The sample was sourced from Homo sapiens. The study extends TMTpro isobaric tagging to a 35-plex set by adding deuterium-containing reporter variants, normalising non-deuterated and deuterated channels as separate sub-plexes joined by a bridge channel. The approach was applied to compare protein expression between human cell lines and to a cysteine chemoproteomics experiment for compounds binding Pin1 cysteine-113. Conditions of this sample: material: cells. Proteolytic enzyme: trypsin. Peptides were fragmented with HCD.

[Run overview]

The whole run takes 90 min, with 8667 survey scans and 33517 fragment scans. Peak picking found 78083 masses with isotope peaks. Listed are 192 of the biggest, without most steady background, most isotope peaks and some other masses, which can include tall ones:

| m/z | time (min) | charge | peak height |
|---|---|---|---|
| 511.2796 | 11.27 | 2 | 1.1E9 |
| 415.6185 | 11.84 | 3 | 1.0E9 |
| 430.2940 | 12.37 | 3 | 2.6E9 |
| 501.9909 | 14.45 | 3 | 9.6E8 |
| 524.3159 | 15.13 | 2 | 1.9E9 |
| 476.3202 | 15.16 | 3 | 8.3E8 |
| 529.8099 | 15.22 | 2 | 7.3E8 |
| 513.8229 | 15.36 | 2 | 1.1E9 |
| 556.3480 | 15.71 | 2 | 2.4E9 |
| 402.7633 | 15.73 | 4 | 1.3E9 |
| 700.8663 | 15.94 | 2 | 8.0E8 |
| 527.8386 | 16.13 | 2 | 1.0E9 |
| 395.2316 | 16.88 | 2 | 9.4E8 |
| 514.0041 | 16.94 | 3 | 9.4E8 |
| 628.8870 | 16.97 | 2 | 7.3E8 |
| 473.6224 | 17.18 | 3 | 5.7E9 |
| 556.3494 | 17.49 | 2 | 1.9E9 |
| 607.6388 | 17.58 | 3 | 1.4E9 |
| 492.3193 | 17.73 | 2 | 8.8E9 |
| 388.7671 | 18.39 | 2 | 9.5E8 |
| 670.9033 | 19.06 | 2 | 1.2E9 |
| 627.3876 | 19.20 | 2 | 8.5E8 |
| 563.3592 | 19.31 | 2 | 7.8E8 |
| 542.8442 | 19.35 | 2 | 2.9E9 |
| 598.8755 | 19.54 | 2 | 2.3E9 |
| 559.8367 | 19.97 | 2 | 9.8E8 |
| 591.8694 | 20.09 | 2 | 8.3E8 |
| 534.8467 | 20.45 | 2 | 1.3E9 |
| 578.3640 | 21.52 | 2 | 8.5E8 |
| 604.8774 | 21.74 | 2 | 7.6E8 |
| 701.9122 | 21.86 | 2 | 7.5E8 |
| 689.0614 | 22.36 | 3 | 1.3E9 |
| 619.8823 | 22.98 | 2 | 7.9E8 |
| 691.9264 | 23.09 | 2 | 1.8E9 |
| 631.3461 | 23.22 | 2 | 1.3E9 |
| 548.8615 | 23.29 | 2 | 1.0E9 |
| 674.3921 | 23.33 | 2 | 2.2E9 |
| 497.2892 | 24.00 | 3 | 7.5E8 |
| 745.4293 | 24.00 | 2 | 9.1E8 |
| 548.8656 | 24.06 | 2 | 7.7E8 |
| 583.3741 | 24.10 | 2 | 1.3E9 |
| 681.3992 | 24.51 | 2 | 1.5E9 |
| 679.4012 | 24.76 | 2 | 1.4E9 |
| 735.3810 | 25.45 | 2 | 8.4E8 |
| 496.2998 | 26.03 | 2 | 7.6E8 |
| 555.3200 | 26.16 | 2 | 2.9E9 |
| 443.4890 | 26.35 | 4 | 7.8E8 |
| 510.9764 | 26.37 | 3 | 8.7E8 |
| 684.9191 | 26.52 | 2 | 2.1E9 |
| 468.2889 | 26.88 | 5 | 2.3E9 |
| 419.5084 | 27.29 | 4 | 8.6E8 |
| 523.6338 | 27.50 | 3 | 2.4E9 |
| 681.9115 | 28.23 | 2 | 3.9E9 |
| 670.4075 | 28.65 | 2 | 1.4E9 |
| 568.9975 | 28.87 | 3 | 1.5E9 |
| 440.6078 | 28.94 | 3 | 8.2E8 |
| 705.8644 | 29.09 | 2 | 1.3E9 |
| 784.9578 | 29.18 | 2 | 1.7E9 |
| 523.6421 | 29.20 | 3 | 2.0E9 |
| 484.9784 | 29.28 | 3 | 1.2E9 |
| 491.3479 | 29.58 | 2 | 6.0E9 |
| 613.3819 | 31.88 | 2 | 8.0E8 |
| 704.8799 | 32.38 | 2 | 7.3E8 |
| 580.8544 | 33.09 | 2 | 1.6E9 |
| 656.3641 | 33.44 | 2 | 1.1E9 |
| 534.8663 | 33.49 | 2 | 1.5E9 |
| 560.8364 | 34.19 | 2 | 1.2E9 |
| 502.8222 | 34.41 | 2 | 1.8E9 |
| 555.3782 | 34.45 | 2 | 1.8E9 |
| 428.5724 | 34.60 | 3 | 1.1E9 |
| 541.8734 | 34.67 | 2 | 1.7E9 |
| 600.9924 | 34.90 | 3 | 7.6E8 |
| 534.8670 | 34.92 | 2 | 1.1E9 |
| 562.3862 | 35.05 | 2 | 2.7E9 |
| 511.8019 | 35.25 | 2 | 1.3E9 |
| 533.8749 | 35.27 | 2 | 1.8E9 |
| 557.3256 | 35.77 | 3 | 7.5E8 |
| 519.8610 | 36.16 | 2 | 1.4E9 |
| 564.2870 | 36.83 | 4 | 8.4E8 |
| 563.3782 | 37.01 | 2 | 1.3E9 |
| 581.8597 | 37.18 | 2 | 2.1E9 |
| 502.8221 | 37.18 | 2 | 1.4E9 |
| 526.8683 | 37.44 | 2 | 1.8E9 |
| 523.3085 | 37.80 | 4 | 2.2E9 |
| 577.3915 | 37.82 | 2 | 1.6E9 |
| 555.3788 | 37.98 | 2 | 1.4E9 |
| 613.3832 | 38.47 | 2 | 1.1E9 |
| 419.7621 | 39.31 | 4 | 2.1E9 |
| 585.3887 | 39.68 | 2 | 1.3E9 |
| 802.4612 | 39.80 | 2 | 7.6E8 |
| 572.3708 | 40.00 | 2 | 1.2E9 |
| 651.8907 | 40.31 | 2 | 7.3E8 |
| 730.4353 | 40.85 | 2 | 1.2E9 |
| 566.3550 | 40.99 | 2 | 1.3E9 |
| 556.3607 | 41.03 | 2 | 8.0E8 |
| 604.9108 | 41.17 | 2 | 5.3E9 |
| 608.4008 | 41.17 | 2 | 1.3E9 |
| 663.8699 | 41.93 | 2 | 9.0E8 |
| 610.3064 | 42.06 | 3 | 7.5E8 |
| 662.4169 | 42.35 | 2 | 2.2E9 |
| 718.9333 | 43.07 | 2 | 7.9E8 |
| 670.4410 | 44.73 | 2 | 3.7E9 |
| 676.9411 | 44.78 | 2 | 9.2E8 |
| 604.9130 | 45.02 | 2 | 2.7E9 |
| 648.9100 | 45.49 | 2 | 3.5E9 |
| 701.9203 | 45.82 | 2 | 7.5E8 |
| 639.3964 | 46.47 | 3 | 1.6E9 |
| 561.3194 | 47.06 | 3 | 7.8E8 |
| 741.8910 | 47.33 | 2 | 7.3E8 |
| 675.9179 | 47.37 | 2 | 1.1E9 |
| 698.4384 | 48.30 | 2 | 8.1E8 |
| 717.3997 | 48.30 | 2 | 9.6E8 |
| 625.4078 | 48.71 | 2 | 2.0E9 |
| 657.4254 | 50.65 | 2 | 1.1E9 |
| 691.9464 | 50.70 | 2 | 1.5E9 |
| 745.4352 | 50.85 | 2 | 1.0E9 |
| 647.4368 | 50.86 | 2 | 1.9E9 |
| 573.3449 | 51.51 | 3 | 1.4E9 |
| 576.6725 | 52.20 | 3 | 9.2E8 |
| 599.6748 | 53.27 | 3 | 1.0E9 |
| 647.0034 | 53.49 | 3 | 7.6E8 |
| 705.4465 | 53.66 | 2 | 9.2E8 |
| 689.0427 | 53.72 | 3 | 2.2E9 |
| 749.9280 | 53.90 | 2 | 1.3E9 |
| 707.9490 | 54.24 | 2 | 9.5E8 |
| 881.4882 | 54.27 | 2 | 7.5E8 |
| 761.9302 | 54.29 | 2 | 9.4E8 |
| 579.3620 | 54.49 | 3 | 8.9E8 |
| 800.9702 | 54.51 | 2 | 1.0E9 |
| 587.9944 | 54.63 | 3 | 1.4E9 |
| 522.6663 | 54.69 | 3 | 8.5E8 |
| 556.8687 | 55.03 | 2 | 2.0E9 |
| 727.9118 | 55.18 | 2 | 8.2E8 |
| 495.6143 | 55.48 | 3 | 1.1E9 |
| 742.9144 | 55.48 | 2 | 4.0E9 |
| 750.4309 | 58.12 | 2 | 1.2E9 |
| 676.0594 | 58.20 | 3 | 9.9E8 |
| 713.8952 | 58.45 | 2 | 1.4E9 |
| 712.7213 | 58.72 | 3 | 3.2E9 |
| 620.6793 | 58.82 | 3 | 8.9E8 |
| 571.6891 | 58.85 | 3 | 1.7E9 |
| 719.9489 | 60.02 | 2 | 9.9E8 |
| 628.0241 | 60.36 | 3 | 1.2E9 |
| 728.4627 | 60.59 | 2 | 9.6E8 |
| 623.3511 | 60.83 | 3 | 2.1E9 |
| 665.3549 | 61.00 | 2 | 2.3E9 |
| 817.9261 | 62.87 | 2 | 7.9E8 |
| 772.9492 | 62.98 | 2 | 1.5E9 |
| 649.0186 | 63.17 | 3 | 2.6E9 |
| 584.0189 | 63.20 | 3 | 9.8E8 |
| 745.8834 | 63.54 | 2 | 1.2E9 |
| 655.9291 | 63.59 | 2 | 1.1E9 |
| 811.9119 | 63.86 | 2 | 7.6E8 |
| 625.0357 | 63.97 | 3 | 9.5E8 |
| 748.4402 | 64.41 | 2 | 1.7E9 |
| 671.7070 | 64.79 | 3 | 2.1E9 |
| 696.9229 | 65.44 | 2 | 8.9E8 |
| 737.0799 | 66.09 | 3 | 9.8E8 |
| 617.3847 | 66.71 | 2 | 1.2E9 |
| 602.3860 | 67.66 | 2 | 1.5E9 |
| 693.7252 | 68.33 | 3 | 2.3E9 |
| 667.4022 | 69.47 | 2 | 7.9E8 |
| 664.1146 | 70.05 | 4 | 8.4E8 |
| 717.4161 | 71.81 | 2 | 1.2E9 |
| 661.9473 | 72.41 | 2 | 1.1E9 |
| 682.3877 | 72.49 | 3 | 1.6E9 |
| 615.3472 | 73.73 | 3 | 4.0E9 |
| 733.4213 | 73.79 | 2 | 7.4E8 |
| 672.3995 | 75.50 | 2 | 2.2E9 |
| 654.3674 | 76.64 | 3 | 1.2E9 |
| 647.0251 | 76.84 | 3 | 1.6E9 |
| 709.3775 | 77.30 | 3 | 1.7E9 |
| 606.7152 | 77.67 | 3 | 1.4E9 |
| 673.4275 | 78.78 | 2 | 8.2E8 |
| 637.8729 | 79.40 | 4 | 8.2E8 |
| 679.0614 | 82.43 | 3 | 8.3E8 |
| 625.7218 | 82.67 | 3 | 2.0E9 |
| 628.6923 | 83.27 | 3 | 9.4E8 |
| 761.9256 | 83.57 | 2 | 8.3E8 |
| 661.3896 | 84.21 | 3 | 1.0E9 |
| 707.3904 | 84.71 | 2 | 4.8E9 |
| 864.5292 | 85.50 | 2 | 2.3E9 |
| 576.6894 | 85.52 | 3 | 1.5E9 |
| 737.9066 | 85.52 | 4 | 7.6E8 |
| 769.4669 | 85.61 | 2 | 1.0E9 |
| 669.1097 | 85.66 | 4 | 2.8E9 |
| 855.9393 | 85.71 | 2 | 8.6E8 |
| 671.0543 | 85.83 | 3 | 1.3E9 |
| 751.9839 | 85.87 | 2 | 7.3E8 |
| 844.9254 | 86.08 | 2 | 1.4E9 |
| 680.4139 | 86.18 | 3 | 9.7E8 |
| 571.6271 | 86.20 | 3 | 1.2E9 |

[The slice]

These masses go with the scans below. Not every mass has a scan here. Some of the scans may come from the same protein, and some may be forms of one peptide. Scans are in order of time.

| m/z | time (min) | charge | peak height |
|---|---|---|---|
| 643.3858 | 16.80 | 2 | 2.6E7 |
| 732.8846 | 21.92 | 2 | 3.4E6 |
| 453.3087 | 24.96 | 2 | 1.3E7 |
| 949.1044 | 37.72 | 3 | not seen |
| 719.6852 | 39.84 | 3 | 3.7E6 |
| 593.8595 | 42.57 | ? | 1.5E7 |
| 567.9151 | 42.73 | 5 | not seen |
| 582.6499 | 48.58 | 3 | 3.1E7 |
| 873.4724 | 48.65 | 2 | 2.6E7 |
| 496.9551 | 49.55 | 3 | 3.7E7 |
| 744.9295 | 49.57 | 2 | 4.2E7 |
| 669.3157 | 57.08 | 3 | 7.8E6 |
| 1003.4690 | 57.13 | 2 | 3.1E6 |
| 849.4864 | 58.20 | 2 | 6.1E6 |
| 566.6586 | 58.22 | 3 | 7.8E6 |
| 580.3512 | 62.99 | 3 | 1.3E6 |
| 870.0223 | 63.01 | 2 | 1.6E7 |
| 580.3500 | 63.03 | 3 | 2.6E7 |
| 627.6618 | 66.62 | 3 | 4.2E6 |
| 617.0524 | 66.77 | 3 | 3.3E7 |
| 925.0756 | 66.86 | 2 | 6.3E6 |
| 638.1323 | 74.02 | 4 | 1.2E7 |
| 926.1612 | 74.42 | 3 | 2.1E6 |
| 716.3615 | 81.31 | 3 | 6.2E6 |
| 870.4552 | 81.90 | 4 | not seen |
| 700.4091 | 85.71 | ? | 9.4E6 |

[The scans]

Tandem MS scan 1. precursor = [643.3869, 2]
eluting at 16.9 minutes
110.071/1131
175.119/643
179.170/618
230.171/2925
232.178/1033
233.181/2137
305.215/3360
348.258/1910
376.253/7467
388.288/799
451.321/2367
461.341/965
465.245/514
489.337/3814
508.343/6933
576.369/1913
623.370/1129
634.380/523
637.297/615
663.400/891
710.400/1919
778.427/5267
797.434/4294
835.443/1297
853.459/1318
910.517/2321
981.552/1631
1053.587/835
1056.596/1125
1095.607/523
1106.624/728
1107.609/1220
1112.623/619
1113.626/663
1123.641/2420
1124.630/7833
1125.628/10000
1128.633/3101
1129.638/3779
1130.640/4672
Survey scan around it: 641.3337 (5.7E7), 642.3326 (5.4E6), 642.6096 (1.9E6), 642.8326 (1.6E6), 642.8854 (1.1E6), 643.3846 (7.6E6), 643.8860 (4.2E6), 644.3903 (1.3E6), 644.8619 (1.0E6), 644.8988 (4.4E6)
Peaks accounted for: 451.32 [y1 +K[TMTpro]], 508.34 [y2 +G], 623.37 [y3 +D], 710.40 [y4 +S], 797.43 [y5 +S], 910.52 [y6 +I], 376.25 [b1 +[TMTpro]-A], 489.34 [b2 +I], 576.37 [b3 +S], 663.40 [b4 +S], 778.43 [b5 +D], 835.44 [b6 +G], 348.26 [a1], 461.34 [a2], 634.38 [p-H2O²⁺], 305.22 [cleaved tag]
Best candidate: [TMTpro]-AISSDGK[TMTpro], confident, 99%

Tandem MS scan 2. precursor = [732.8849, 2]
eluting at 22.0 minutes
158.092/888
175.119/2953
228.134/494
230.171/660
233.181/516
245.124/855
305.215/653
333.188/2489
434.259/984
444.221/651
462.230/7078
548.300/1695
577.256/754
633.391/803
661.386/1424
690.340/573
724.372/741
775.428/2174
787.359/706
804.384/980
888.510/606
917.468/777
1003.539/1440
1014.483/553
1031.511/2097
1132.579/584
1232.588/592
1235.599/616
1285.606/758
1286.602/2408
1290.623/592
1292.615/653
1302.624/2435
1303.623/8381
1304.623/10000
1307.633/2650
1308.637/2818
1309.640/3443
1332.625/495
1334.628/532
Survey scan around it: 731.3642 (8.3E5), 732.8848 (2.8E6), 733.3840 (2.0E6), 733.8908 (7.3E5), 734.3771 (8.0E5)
Peaks accounted for: 175.12 [y1 +R], 333.19 [y3 +AS], 462.23 [y4 +E], 577.26 [y5 +D], 690.34 [y6 +I], 804.38 [y7 +N], 917.47 [y8 +I], 1031.51 [y9 +N], 434.26 [b1 +[TMTpro]-E], 548.30 [b2 +N], 661.39 [b3 +I], 775.43 [b4 +N], 888.51 [b5 +I], 1003.54 [b6 +D], 1132.58 [b7 +E], 158.09 [y1-NH3], 245.12 [y2-NH3], 444.22 [y4-H2O], 787.36 [y7-NH3], 1014.48 [y9-NH3], 633.39 [a3], 724.37 [p-NH3²⁺], 228.13 [internal NI], 305.22 [cleaved tag]
Best candidate: [TMTpro]-ENINIDEASR, confident, 99%

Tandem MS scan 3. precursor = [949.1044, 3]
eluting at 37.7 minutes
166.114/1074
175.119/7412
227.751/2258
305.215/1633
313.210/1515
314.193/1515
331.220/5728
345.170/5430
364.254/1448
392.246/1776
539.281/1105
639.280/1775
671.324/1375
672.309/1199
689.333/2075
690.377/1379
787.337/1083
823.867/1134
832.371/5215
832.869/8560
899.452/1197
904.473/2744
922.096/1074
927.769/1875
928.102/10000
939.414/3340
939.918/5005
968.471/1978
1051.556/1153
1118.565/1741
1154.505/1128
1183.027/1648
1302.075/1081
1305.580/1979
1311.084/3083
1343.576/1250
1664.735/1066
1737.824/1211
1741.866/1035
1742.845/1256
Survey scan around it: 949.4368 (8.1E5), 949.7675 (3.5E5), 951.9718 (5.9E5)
Peaks accounted for: 175.12 [y1 +R], 331.22 [y2 +R], 166.11 [y2²⁺], 689.33 [y5 +END], 345.17 [y5²⁺], 639.28 [y10²⁺], 832.37 [y14²⁺], 939.41 [y16²⁺ +VD], 392.25 [b1 +[TMTpro]-S], 539.28 [b2 +M[Oxidation]], 968.47 [b6], 313.21 [y2-H2O], 314.19 [y2-NH3], 671.32 [y5-H2O], 672.31 [y5-NH3], 787.34 [y6-NH3], 690.38 [b4-CH4SO], 904.47 [b6-CH4SO], 1118.57 [b8-CH4SO], 364.25 [a1], 927.77 [p-CH4SO³⁺], 305.22 [cleaved tag], 832.87 [y14²⁺ 13C], 939.92 [y16²⁺ 13C]
Best candidate: [TMTpro]-SM[Oxidation]SQVDVDSGIENMEVDENDRR, probable, 90%

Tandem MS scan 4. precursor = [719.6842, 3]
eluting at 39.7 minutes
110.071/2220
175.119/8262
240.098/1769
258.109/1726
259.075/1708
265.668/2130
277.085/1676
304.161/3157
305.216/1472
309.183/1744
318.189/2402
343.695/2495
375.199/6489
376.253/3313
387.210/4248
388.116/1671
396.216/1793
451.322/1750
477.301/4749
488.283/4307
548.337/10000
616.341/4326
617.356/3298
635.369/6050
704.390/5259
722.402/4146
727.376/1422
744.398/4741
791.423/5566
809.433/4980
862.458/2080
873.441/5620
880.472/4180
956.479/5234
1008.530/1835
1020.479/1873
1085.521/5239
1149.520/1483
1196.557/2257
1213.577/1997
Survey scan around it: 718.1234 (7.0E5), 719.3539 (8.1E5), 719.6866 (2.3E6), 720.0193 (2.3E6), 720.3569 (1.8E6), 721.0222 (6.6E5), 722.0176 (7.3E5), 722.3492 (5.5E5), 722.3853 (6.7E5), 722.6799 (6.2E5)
Peaks accounted for: 175.12 [y1 +R], 304.16 [y2 +E], 375.20 [y3 +A], 488.28 [y4 +L], 616.34 [y5 +Q], 744.40 [y6 +Q], 873.44 [y7 +E], 1020.48 [y8 +M[Oxidation]], 1149.52 [y9 +E], 376.25 [b1 +[TMTpro]-A], 477.30 [b2 +T], 548.34 [b3 +A], 635.37 [b4 +S], 722.40 [b5 +S], 809.43 [b6 +S], 880.47 [b7 +A], 1008.53 [b8 +Q], 727.38 [y6-NH3], 956.48 [y8-CH4SO], 1085.52 [y9-CH4SO], 1213.58 [y10-CH4SO], 617.36 [b4-H2O], 704.39 [b5-H2O], 791.42 [b6-H2O], 862.46 [b7-H2O], 240.10 [internal QE-H2O], 258.11 [internal QE], 259.08 [internal EM[Oxidation]-H2O], 277.09 [internal EM[Oxidation]], 305.22 [cleaved tag]
Best candidate: [TMTpro]-ATASSSAQEM[Oxidation]EQQLAER, confident, 99%

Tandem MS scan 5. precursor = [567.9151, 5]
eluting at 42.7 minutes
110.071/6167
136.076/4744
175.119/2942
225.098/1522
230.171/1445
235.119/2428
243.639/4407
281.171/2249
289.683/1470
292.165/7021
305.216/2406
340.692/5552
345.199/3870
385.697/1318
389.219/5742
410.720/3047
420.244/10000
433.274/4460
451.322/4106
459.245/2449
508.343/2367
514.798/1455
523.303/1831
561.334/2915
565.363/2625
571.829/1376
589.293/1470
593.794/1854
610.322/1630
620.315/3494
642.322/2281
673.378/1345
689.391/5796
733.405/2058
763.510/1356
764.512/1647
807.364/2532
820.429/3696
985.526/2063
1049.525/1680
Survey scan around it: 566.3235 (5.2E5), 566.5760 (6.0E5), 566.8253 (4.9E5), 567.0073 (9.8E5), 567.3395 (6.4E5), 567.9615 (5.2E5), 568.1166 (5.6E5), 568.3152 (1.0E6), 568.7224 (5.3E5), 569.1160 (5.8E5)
Peaks accounted for: 451.32 [y1 +K[TMTpro]], 508.34 [y2 +G], 565.36 [y3 +G], 523.30 [y9²⁺], 571.83 [y10²⁺ +P], 433.27 [b1 +[TMTpro]-Q], 561.33 [b2 +Q], 689.39 [b3 +Q], 820.43 [b4 +M], 292.17 [internal PPP], 389.22 [internal PPPP], 305.22 [cleaved tag]
Best candidate: [TMTpro]-QQQMPPPPPPPPPPPPAGGTGGK[TMTpro], probable, 90%

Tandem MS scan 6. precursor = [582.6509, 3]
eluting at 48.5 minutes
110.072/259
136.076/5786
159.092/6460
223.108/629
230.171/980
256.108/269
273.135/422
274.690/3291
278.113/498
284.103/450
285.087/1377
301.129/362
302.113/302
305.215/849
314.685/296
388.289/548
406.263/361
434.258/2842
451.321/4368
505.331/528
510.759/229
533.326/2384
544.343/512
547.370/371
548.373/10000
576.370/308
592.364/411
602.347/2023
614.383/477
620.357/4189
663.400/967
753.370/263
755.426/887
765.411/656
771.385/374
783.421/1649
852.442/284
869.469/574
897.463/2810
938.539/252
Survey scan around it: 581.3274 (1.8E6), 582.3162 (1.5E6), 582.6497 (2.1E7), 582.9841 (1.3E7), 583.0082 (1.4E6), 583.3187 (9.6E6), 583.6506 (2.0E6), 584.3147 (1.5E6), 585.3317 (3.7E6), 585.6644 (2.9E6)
Peaks accounted for: 451.32 [y1 +K[TMTpro]], 548.37 [y2 +P], 274.69 [y2²⁺], 663.40 [y3 +D], 434.26 [b1 +[TMTpro]-E], 533.33 [b2 +V], 620.36 [b3 +S], 783.42 [b4 +Y], 897.46 [b5 +N], 602.35 [b3-H2O], 765.41 [b4-H2O], 406.26 [a1], 505.33 [a2], 592.36 [a3], 755.43 [a4], 869.47 [a5], 273.14 [internal NW-CO], 278.11 [internal YN], 301.13 [internal NW], 302.11 [internal WD], 136.08 [immonium Y], 159.09 [immonium W], 305.22 [cleaved tag]
Best candidate: [TMTpro]-EVSYNWDPK[TMTpro], confident, 99%

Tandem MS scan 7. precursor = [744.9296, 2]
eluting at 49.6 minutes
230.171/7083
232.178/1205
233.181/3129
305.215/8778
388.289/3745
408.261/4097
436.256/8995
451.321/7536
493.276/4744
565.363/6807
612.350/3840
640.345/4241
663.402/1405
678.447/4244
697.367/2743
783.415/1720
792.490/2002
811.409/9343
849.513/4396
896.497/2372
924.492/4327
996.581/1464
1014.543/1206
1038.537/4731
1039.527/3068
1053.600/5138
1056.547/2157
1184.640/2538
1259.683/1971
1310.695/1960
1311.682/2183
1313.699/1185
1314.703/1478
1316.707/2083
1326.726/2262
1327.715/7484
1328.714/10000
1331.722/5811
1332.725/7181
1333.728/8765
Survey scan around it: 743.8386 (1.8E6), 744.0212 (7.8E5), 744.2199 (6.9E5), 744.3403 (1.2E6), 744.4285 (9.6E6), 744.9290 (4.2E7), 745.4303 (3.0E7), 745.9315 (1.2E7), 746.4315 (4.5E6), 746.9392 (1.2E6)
Peaks accounted for: 451.32 [y1 +K[TMTpro]], 565.36 [y2 +N], 678.45 [y3 +L], 792.49 [y4 +N], 849.51 [y5 +G], 996.58 [y6 +F], 1053.60 [y7 +G], 436.26 [b1 +[TMTpro]-M], 493.28 [b2 +G], 640.35 [b3 +F], 697.37 [b4 +G], 811.41 [b5 +N], 924.49 [b6 +L], 1038.54 [b7 +N], 408.26 [a1], 612.35 [a3], 783.42 [a5], 896.50 [a6], 305.22 [cleaved tag]
Best candidate: [TMTpro]-MGFGNLNK[TMTpro], confident, 99%

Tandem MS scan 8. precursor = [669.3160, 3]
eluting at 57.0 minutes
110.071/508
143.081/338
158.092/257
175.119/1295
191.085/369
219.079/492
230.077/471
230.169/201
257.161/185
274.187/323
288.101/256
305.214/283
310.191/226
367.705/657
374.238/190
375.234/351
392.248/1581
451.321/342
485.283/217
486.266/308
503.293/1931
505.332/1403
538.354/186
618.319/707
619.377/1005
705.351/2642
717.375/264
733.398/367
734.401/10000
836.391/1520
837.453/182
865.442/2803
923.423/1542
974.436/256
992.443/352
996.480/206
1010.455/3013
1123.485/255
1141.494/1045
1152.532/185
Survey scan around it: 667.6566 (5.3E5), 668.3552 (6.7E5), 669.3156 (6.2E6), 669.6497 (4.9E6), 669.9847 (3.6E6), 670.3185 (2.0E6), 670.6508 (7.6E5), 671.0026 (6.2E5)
Peaks accounted for: 175.12 [y1 +R], 274.19 [y2 +V], 375.23 [y3 +T], 503.29 [y4 +Q], 618.32 [y5 +D], 705.35 [y6 +S], 836.39 [y7 +M], 923.42 [y8 +S], 1010.46 [y9 +S], 1141.49 [y10 +M], 392.25 [b1 +[TMTpro]-S], 505.33 [b2 +I], 619.38 [b3 +N], 734.40 [b4 +D], 865.44 [b5 +M], 996.48 [b6 +M], 158.09 [y1-NH3], 257.16 [y2-NH3], 485.28 [y4-H2O], 486.27 [y4-NH3], 992.44 [y9-H2O], 1123.49 [y10-H2O], 717.38 [b4-NH3], 1152.53 [b8-H2O], 191.09 [internal MS-CO], 219.08 [internal MS], 230.08 [internal ND], 305.21 [cleaved tag]
Best candidate: [TMTpro]-SINDMMSSMSDQTVR, confident, 99%

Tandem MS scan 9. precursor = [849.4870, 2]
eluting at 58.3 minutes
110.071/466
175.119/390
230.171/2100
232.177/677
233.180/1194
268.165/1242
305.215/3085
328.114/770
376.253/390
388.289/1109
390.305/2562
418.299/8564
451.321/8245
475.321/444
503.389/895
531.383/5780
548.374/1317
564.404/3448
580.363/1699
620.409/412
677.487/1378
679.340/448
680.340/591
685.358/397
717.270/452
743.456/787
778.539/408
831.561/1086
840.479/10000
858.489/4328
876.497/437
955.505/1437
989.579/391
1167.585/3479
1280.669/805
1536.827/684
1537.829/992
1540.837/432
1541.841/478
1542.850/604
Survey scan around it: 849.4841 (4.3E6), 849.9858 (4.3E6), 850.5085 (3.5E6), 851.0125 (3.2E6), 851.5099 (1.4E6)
Peaks accounted for: 451.32 [y1 +K[TMTpro]], 580.36 [y2 +E], 840.48 [y4 +PY], 955.51 [y5 +D], 1167.59 [y7 +PD], 1280.67 [y8 +L], 418.30 [b1 +[TMTpro]-L], 531.38 [b2 +L], 743.46 [b4 +PD], 858.49 [b5 +D], 390.31 [a1], 503.39 [a2], 328.11 [internal PDD], 717.27 [internal PDDPYE], 305.22 [cleaved tag]
Best candidate: [TMTpro]-LLPDDPYEK[TMTpro], confident, 99%

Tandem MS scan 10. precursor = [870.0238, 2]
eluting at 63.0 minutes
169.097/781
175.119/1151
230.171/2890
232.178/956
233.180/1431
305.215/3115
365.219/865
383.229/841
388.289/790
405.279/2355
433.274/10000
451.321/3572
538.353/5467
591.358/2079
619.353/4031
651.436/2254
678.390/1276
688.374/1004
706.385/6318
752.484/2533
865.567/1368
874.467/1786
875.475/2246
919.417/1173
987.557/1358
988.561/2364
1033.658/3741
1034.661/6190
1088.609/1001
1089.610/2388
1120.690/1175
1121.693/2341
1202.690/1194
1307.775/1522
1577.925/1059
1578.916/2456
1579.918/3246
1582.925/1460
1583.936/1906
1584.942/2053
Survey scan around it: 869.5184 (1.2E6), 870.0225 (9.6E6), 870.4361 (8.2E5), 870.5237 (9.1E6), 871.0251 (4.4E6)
Peaks accounted for: 451.32 [y1 +K[TMTpro]], 538.35 [y2 +S], 651.44 [y3 +I], 752.48 [y4 +T], 865.57 [y5 +L], 1033.66 [y7 +PA], 1120.69 [y8 +S], 433.27 [b1 +[TMTpro]-Q], 619.35 [b2 +W], 706.39 [b3 +S], 874.47 [b5 +PA], 987.56 [b6 +L], 1088.61 [b7 +T], 688.37 [b3-H2O], 405.28 [a1], 591.36 [a2], 678.39 [a3], 169.10 [internal PA], 383.23 [internal PALT], 305.22 [cleaved tag]
Best candidate: [TMTpro]-QWSPALTISK[TMTpro], confident, 99%

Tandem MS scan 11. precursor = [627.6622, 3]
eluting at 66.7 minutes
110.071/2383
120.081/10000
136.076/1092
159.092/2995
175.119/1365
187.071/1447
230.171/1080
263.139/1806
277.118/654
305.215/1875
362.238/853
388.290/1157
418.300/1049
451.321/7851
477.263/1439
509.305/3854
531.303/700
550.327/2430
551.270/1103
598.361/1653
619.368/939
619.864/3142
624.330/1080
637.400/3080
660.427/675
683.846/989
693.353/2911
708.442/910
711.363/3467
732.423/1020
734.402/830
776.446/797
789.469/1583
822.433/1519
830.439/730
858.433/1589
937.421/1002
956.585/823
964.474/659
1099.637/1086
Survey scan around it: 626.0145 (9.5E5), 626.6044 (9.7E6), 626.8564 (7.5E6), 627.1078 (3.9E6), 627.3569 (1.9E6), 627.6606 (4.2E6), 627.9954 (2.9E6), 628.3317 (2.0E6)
Peaks accounted for: 451.32 [y1 +K[TMTpro]], 637.40 [y2 +W], 708.44 [y3 +A], 362.24 [b1 +[TMTpro]-G], 477.26 [b2 +D], 624.33 [b3 +F], 711.36 [b4 +S], 858.43 [b5 +F], 693.35 [b4-H2O], 830.44 [a5], 187.07 [internal EG], 277.12 [internal FE], 120.08 [immonium F], 159.09 [immonium W], 305.22 [cleaved tag]
Best candidate: [TMTpro]-GDFSFEGEAWK[TMTpro], confident, 99%

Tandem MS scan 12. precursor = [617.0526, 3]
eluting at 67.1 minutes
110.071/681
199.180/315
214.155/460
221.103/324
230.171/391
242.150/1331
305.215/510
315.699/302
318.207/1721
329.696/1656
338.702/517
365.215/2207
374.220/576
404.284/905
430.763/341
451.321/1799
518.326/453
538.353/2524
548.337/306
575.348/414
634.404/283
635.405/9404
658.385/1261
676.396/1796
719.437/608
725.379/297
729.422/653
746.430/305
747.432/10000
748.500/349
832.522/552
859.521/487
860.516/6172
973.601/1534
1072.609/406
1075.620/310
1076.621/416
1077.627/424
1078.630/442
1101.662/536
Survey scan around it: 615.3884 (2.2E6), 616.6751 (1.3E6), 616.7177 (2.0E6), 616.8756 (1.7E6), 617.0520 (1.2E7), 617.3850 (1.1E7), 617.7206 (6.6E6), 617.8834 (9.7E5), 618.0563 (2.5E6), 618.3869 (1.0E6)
Peaks accounted for: 451.32 [y1 +K[TMTpro]], 538.35 [y2 +S], 635.41 [y3 +P], 318.21 [y3²⁺], 404.28 [b1 +[TMTpro]-V], 518.33 [b2 +N], 575.35 [b3 +G], 676.40 [b4 +T], 747.43 [b5 +A], 860.52 [b6 +I], 973.60 [b7 +I], 1101.66 [b8 +Q], 859.52 [y5-NH3], 658.39 [b4-H2O], 729.42 [b5-H2O], 719.44 [a5], 832.52 [a6], 214.16 [internal IQ-CO], 242.15 [internal IQ], 305.22 [cleaved tag]
Best candidate: [TMTpro]-VNGTAIIQLPSK[TMTpro], confident, 99%

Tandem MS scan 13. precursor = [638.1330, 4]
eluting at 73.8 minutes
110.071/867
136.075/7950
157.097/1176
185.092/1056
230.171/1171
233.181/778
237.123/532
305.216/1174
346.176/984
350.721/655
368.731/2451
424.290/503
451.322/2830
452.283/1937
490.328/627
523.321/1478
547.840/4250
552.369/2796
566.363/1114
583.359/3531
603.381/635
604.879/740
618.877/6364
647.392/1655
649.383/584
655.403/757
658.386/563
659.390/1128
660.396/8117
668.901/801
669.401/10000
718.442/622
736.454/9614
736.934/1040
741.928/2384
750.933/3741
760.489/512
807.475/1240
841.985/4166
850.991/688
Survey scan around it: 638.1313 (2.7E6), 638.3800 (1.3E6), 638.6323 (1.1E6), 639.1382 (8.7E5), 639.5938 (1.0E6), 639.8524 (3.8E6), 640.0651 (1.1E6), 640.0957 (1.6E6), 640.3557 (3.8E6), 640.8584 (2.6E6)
Peaks accounted for: 451.32 [y1 +K[TMTpro]], 552.37 [y2 +T], 736.45 [y4 +PS], 368.73 [y4²⁺], 490.33 [b3²⁺ +[TMTpro]-K[TMTpro]LE], 547.84 [b4²⁺ +D], 583.36 [b5²⁺ +A], 618.88 [b6²⁺ +A], 669.40 [b7²⁺ +T], 750.93 [b8²⁺ +Y], 807.48 [b9²⁺ +L], 850.99 [b10²⁺ +S], 718.44 [y4-H2O], 660.40 [b7-H2O²⁺], 741.93 [b8-H2O²⁺], 841.99 [b10-H2O²⁺], 157.10 [internal PS-CO], 185.09 [internal PS], 136.08 [immonium Y], 305.22 [cleaved tag]
Best candidate: [TMTpro]-K[TMTpro]LEDAATYLSLPSTK[TMTpro], confident, 99%

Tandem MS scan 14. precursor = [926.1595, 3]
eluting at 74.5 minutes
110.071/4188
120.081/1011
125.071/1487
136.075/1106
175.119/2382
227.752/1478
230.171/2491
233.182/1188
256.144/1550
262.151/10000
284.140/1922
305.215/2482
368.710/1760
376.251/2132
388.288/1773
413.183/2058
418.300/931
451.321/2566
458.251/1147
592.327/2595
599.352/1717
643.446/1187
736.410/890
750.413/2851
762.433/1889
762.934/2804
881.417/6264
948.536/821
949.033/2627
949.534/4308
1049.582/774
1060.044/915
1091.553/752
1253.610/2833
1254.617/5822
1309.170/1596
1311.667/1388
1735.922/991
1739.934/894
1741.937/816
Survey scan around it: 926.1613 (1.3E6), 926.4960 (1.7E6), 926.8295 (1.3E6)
Peaks accounted for: 175.12 [y1 +R], 262.15 [y2 +S], 750.41 [y6], 1253.61 [y10], 948.54 [y13²⁺ +PLK[TMTpro]], 376.25 [b1 +[TMTpro]-A], 592.33 [b3 +TD], 881.42 [b6 +SSD], 1091.55 [b8 +PL], 762.43 [b9²⁺ +K[TMTpro]], 643.45 [internal PLK[TMTpro]], 120.08 [immonium F], 136.08 [immonium Y], 305.22 [cleaved tag], 762.93 [b9²⁺ 13C]
Best candidate: [TMTpro]-ATDSSDPLK[TMTpro]PYQDFIIDSR, probable, 90%

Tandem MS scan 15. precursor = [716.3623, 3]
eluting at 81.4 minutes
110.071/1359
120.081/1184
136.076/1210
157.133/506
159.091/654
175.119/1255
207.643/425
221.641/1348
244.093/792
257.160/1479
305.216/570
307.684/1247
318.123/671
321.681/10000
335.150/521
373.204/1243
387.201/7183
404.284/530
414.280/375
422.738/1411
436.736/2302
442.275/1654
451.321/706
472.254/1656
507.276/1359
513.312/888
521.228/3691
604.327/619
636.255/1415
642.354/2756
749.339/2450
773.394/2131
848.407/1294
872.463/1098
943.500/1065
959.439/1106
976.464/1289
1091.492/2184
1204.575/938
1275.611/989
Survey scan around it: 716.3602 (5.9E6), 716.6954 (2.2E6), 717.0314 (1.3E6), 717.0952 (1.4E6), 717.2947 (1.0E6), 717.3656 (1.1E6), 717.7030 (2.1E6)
Peaks accounted for: 175.12 [y1 +R], 335.15 [y2 +C[Carbamidomethyl]], 521.23 [y3 +W], 636.26 [y4 +D], 749.34 [y5 +L], 848.41 [y6 +V], 976.46 [y7 +Q], 1091.49 [y8 +D], 1204.58 [y9 +I], 1275.61 [y10 +A], 442.28 [b1 +[TMTpro]-H], 221.64 [b1²⁺], 513.31 [b2 +A], 257.16 [b2²⁺], 642.35 [b3 +E], 321.68 [b3²⁺], 773.39 [b4 +M], 387.20 [b4²⁺], 872.46 [b5 +V], 436.74 [b5²⁺], 943.50 [b6 +A], 472.25 [b6²⁺], 318.12 [y2-NH3], 959.44 [y7-NH3], 414.28 [a1], 244.09 [internal DQ], 110.07 [immonium H], 159.09 [immonium W], 305.22 [cleaved tag]
Best candidate: [TMTpro]-HAEMVAIDQVLDWC[Carbamidomethyl]R, confident, 99%

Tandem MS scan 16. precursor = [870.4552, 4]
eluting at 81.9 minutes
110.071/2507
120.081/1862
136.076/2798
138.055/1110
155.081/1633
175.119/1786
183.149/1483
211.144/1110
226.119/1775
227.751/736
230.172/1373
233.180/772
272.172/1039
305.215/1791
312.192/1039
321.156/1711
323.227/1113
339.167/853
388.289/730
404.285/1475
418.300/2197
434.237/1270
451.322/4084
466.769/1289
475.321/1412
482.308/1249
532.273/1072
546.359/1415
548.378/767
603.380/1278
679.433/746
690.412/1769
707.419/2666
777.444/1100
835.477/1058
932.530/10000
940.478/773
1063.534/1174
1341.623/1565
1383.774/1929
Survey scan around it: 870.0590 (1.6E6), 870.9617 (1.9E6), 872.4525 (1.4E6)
Peaks accounted for: 175.12 [y1 +R], 272.17 [y2 +P], 482.31 [y4 +PI], 707.42 [y6 +PQ], 835.48 [y8 +GA], 932.53 [y9 +P], 466.77 [y9²⁺], 1383.77 [y14], 404.29 [b1 +[TMTpro]-V], 475.32 [b2 +A], 546.36 [b3 +A], 603.38 [b4 +G], 690.41 [b5 +S], 777.44 [b6 +S], 1063.53 [b9 +GND], 1341.62 [b11 +YD], 155.08 [internal PG], 183.15 [internal PI-CO], 211.14 [internal PI], 226.12 [internal QP], 312.19 [internal PIT], 339.17 [internal PGPS], 136.08 [immonium Y], 305.22 [cleaved tag]
Best candidate: [TMTpro]-VAAGSSGNDYDLMAQPITPGPSIPGAPQPIPR, probable, 90%

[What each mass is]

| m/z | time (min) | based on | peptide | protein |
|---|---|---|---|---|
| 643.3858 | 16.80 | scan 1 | [TMTpro]-AISSDGK[TMTpro] | RRP9 |
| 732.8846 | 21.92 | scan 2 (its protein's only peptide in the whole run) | [TMTpro]-ENINIDEASR | RAB38 (rests on one peptide) |
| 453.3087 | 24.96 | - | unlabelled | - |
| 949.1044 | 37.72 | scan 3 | [TMTpro]-SM[Oxidation]SQVDVDSGIENMEVDENDRR | UBE4B |
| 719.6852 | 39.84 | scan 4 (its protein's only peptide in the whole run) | [TMTpro]-ATASSSAQEM[Oxidation]EQQLAER | COPS7B (rests on one peptide) |
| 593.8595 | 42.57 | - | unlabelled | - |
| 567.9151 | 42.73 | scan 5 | [TMTpro]-QQQMPPPPPPPPPPPPAGGTGGK[TMTpro] | IRS4 |
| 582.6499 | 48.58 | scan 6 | [TMTpro]-EVSYNWDPK[TMTpro] | IRS4 |
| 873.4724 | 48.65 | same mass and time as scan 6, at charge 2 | [TMTpro]-EVSYNWDPK[TMTpro] | IRS4 |
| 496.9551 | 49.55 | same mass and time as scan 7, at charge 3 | [TMTpro]-MGFGNLNK[TMTpro] | KDM1A |
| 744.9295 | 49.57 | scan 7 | [TMTpro]-MGFGNLNK[TMTpro] | KDM1A |
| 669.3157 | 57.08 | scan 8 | [TMTpro]-SINDMMSSMSDQTVR | DOCK1 |
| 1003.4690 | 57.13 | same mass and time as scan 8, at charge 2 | [TMTpro]-SINDMMSSMSDQTVR | DOCK1 |
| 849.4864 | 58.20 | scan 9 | [TMTpro]-LLPDDPYEK[TMTpro] | GSTO1 |
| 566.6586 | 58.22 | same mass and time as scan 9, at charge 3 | [TMTpro]-LLPDDPYEK[TMTpro] | GSTO1 |
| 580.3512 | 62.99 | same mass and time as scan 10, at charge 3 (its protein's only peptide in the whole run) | [TMTpro]-QWSPALTISK[TMTpro] | UBE2D2 (or a close relative) (rests on one peptide) |
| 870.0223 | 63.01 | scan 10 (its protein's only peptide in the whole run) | [TMTpro]-QWSPALTISK[TMTpro] | UBE2D2 (or a close relative) (rests on one peptide) |
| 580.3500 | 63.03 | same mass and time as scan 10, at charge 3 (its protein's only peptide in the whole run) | [TMTpro]-QWSPALTISK[TMTpro] | UBE2D2 (or a close relative) (rests on one peptide) |
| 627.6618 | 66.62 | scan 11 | [TMTpro]-GDFSFEGEAWK[TMTpro] | RPS6KA5 |
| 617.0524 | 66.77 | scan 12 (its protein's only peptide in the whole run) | [TMTpro]-VNGTAIIQLPSK[TMTpro] | MRPL2 (rests on one peptide) |
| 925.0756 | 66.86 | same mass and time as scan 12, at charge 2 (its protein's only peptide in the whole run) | [TMTpro]-VNGTAIIQLPSK[TMTpro] | MRPL2 (rests on one peptide) |
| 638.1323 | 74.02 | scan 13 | [TMTpro]-K[TMTpro]LEDAATYLSLPSTK[TMTpro] | DOCK1 |
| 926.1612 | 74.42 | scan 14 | [TMTpro]-ATDSSDPLK[TMTpro]PYQDFIIDSR | TRNT1 |
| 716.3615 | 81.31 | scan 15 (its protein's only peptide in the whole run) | [TMTpro]-HAEMVAIDQVLDWC[Carbamidomethyl]R | ADAT2 (rests on one peptide) |
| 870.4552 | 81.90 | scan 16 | [TMTpro]-VAAGSSGNDYDLMAQPITPGPSIPGAPQPIPR | KDM1A |
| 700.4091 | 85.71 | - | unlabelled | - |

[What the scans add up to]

- Scans 5 and 6: 2 peptides of Insulin receptor substrate 4 (IRS4, O14654). These scans cover residues 624-646 and 844-852 of its 1257 residues.
- Scans 7 and 16: 2 peptides of Lysine-specific histone demethylase 1A (KDM1A, O60341). These scans cover residues 654-661 and 764-795 of its 852 residues.
- Scans 8 and 13: 2 peptides of Dedicator of cytokinesis protein 1 (DOCK1, Q14185). These scans cover residues 560-574 and 778-792 of its 1865 residues.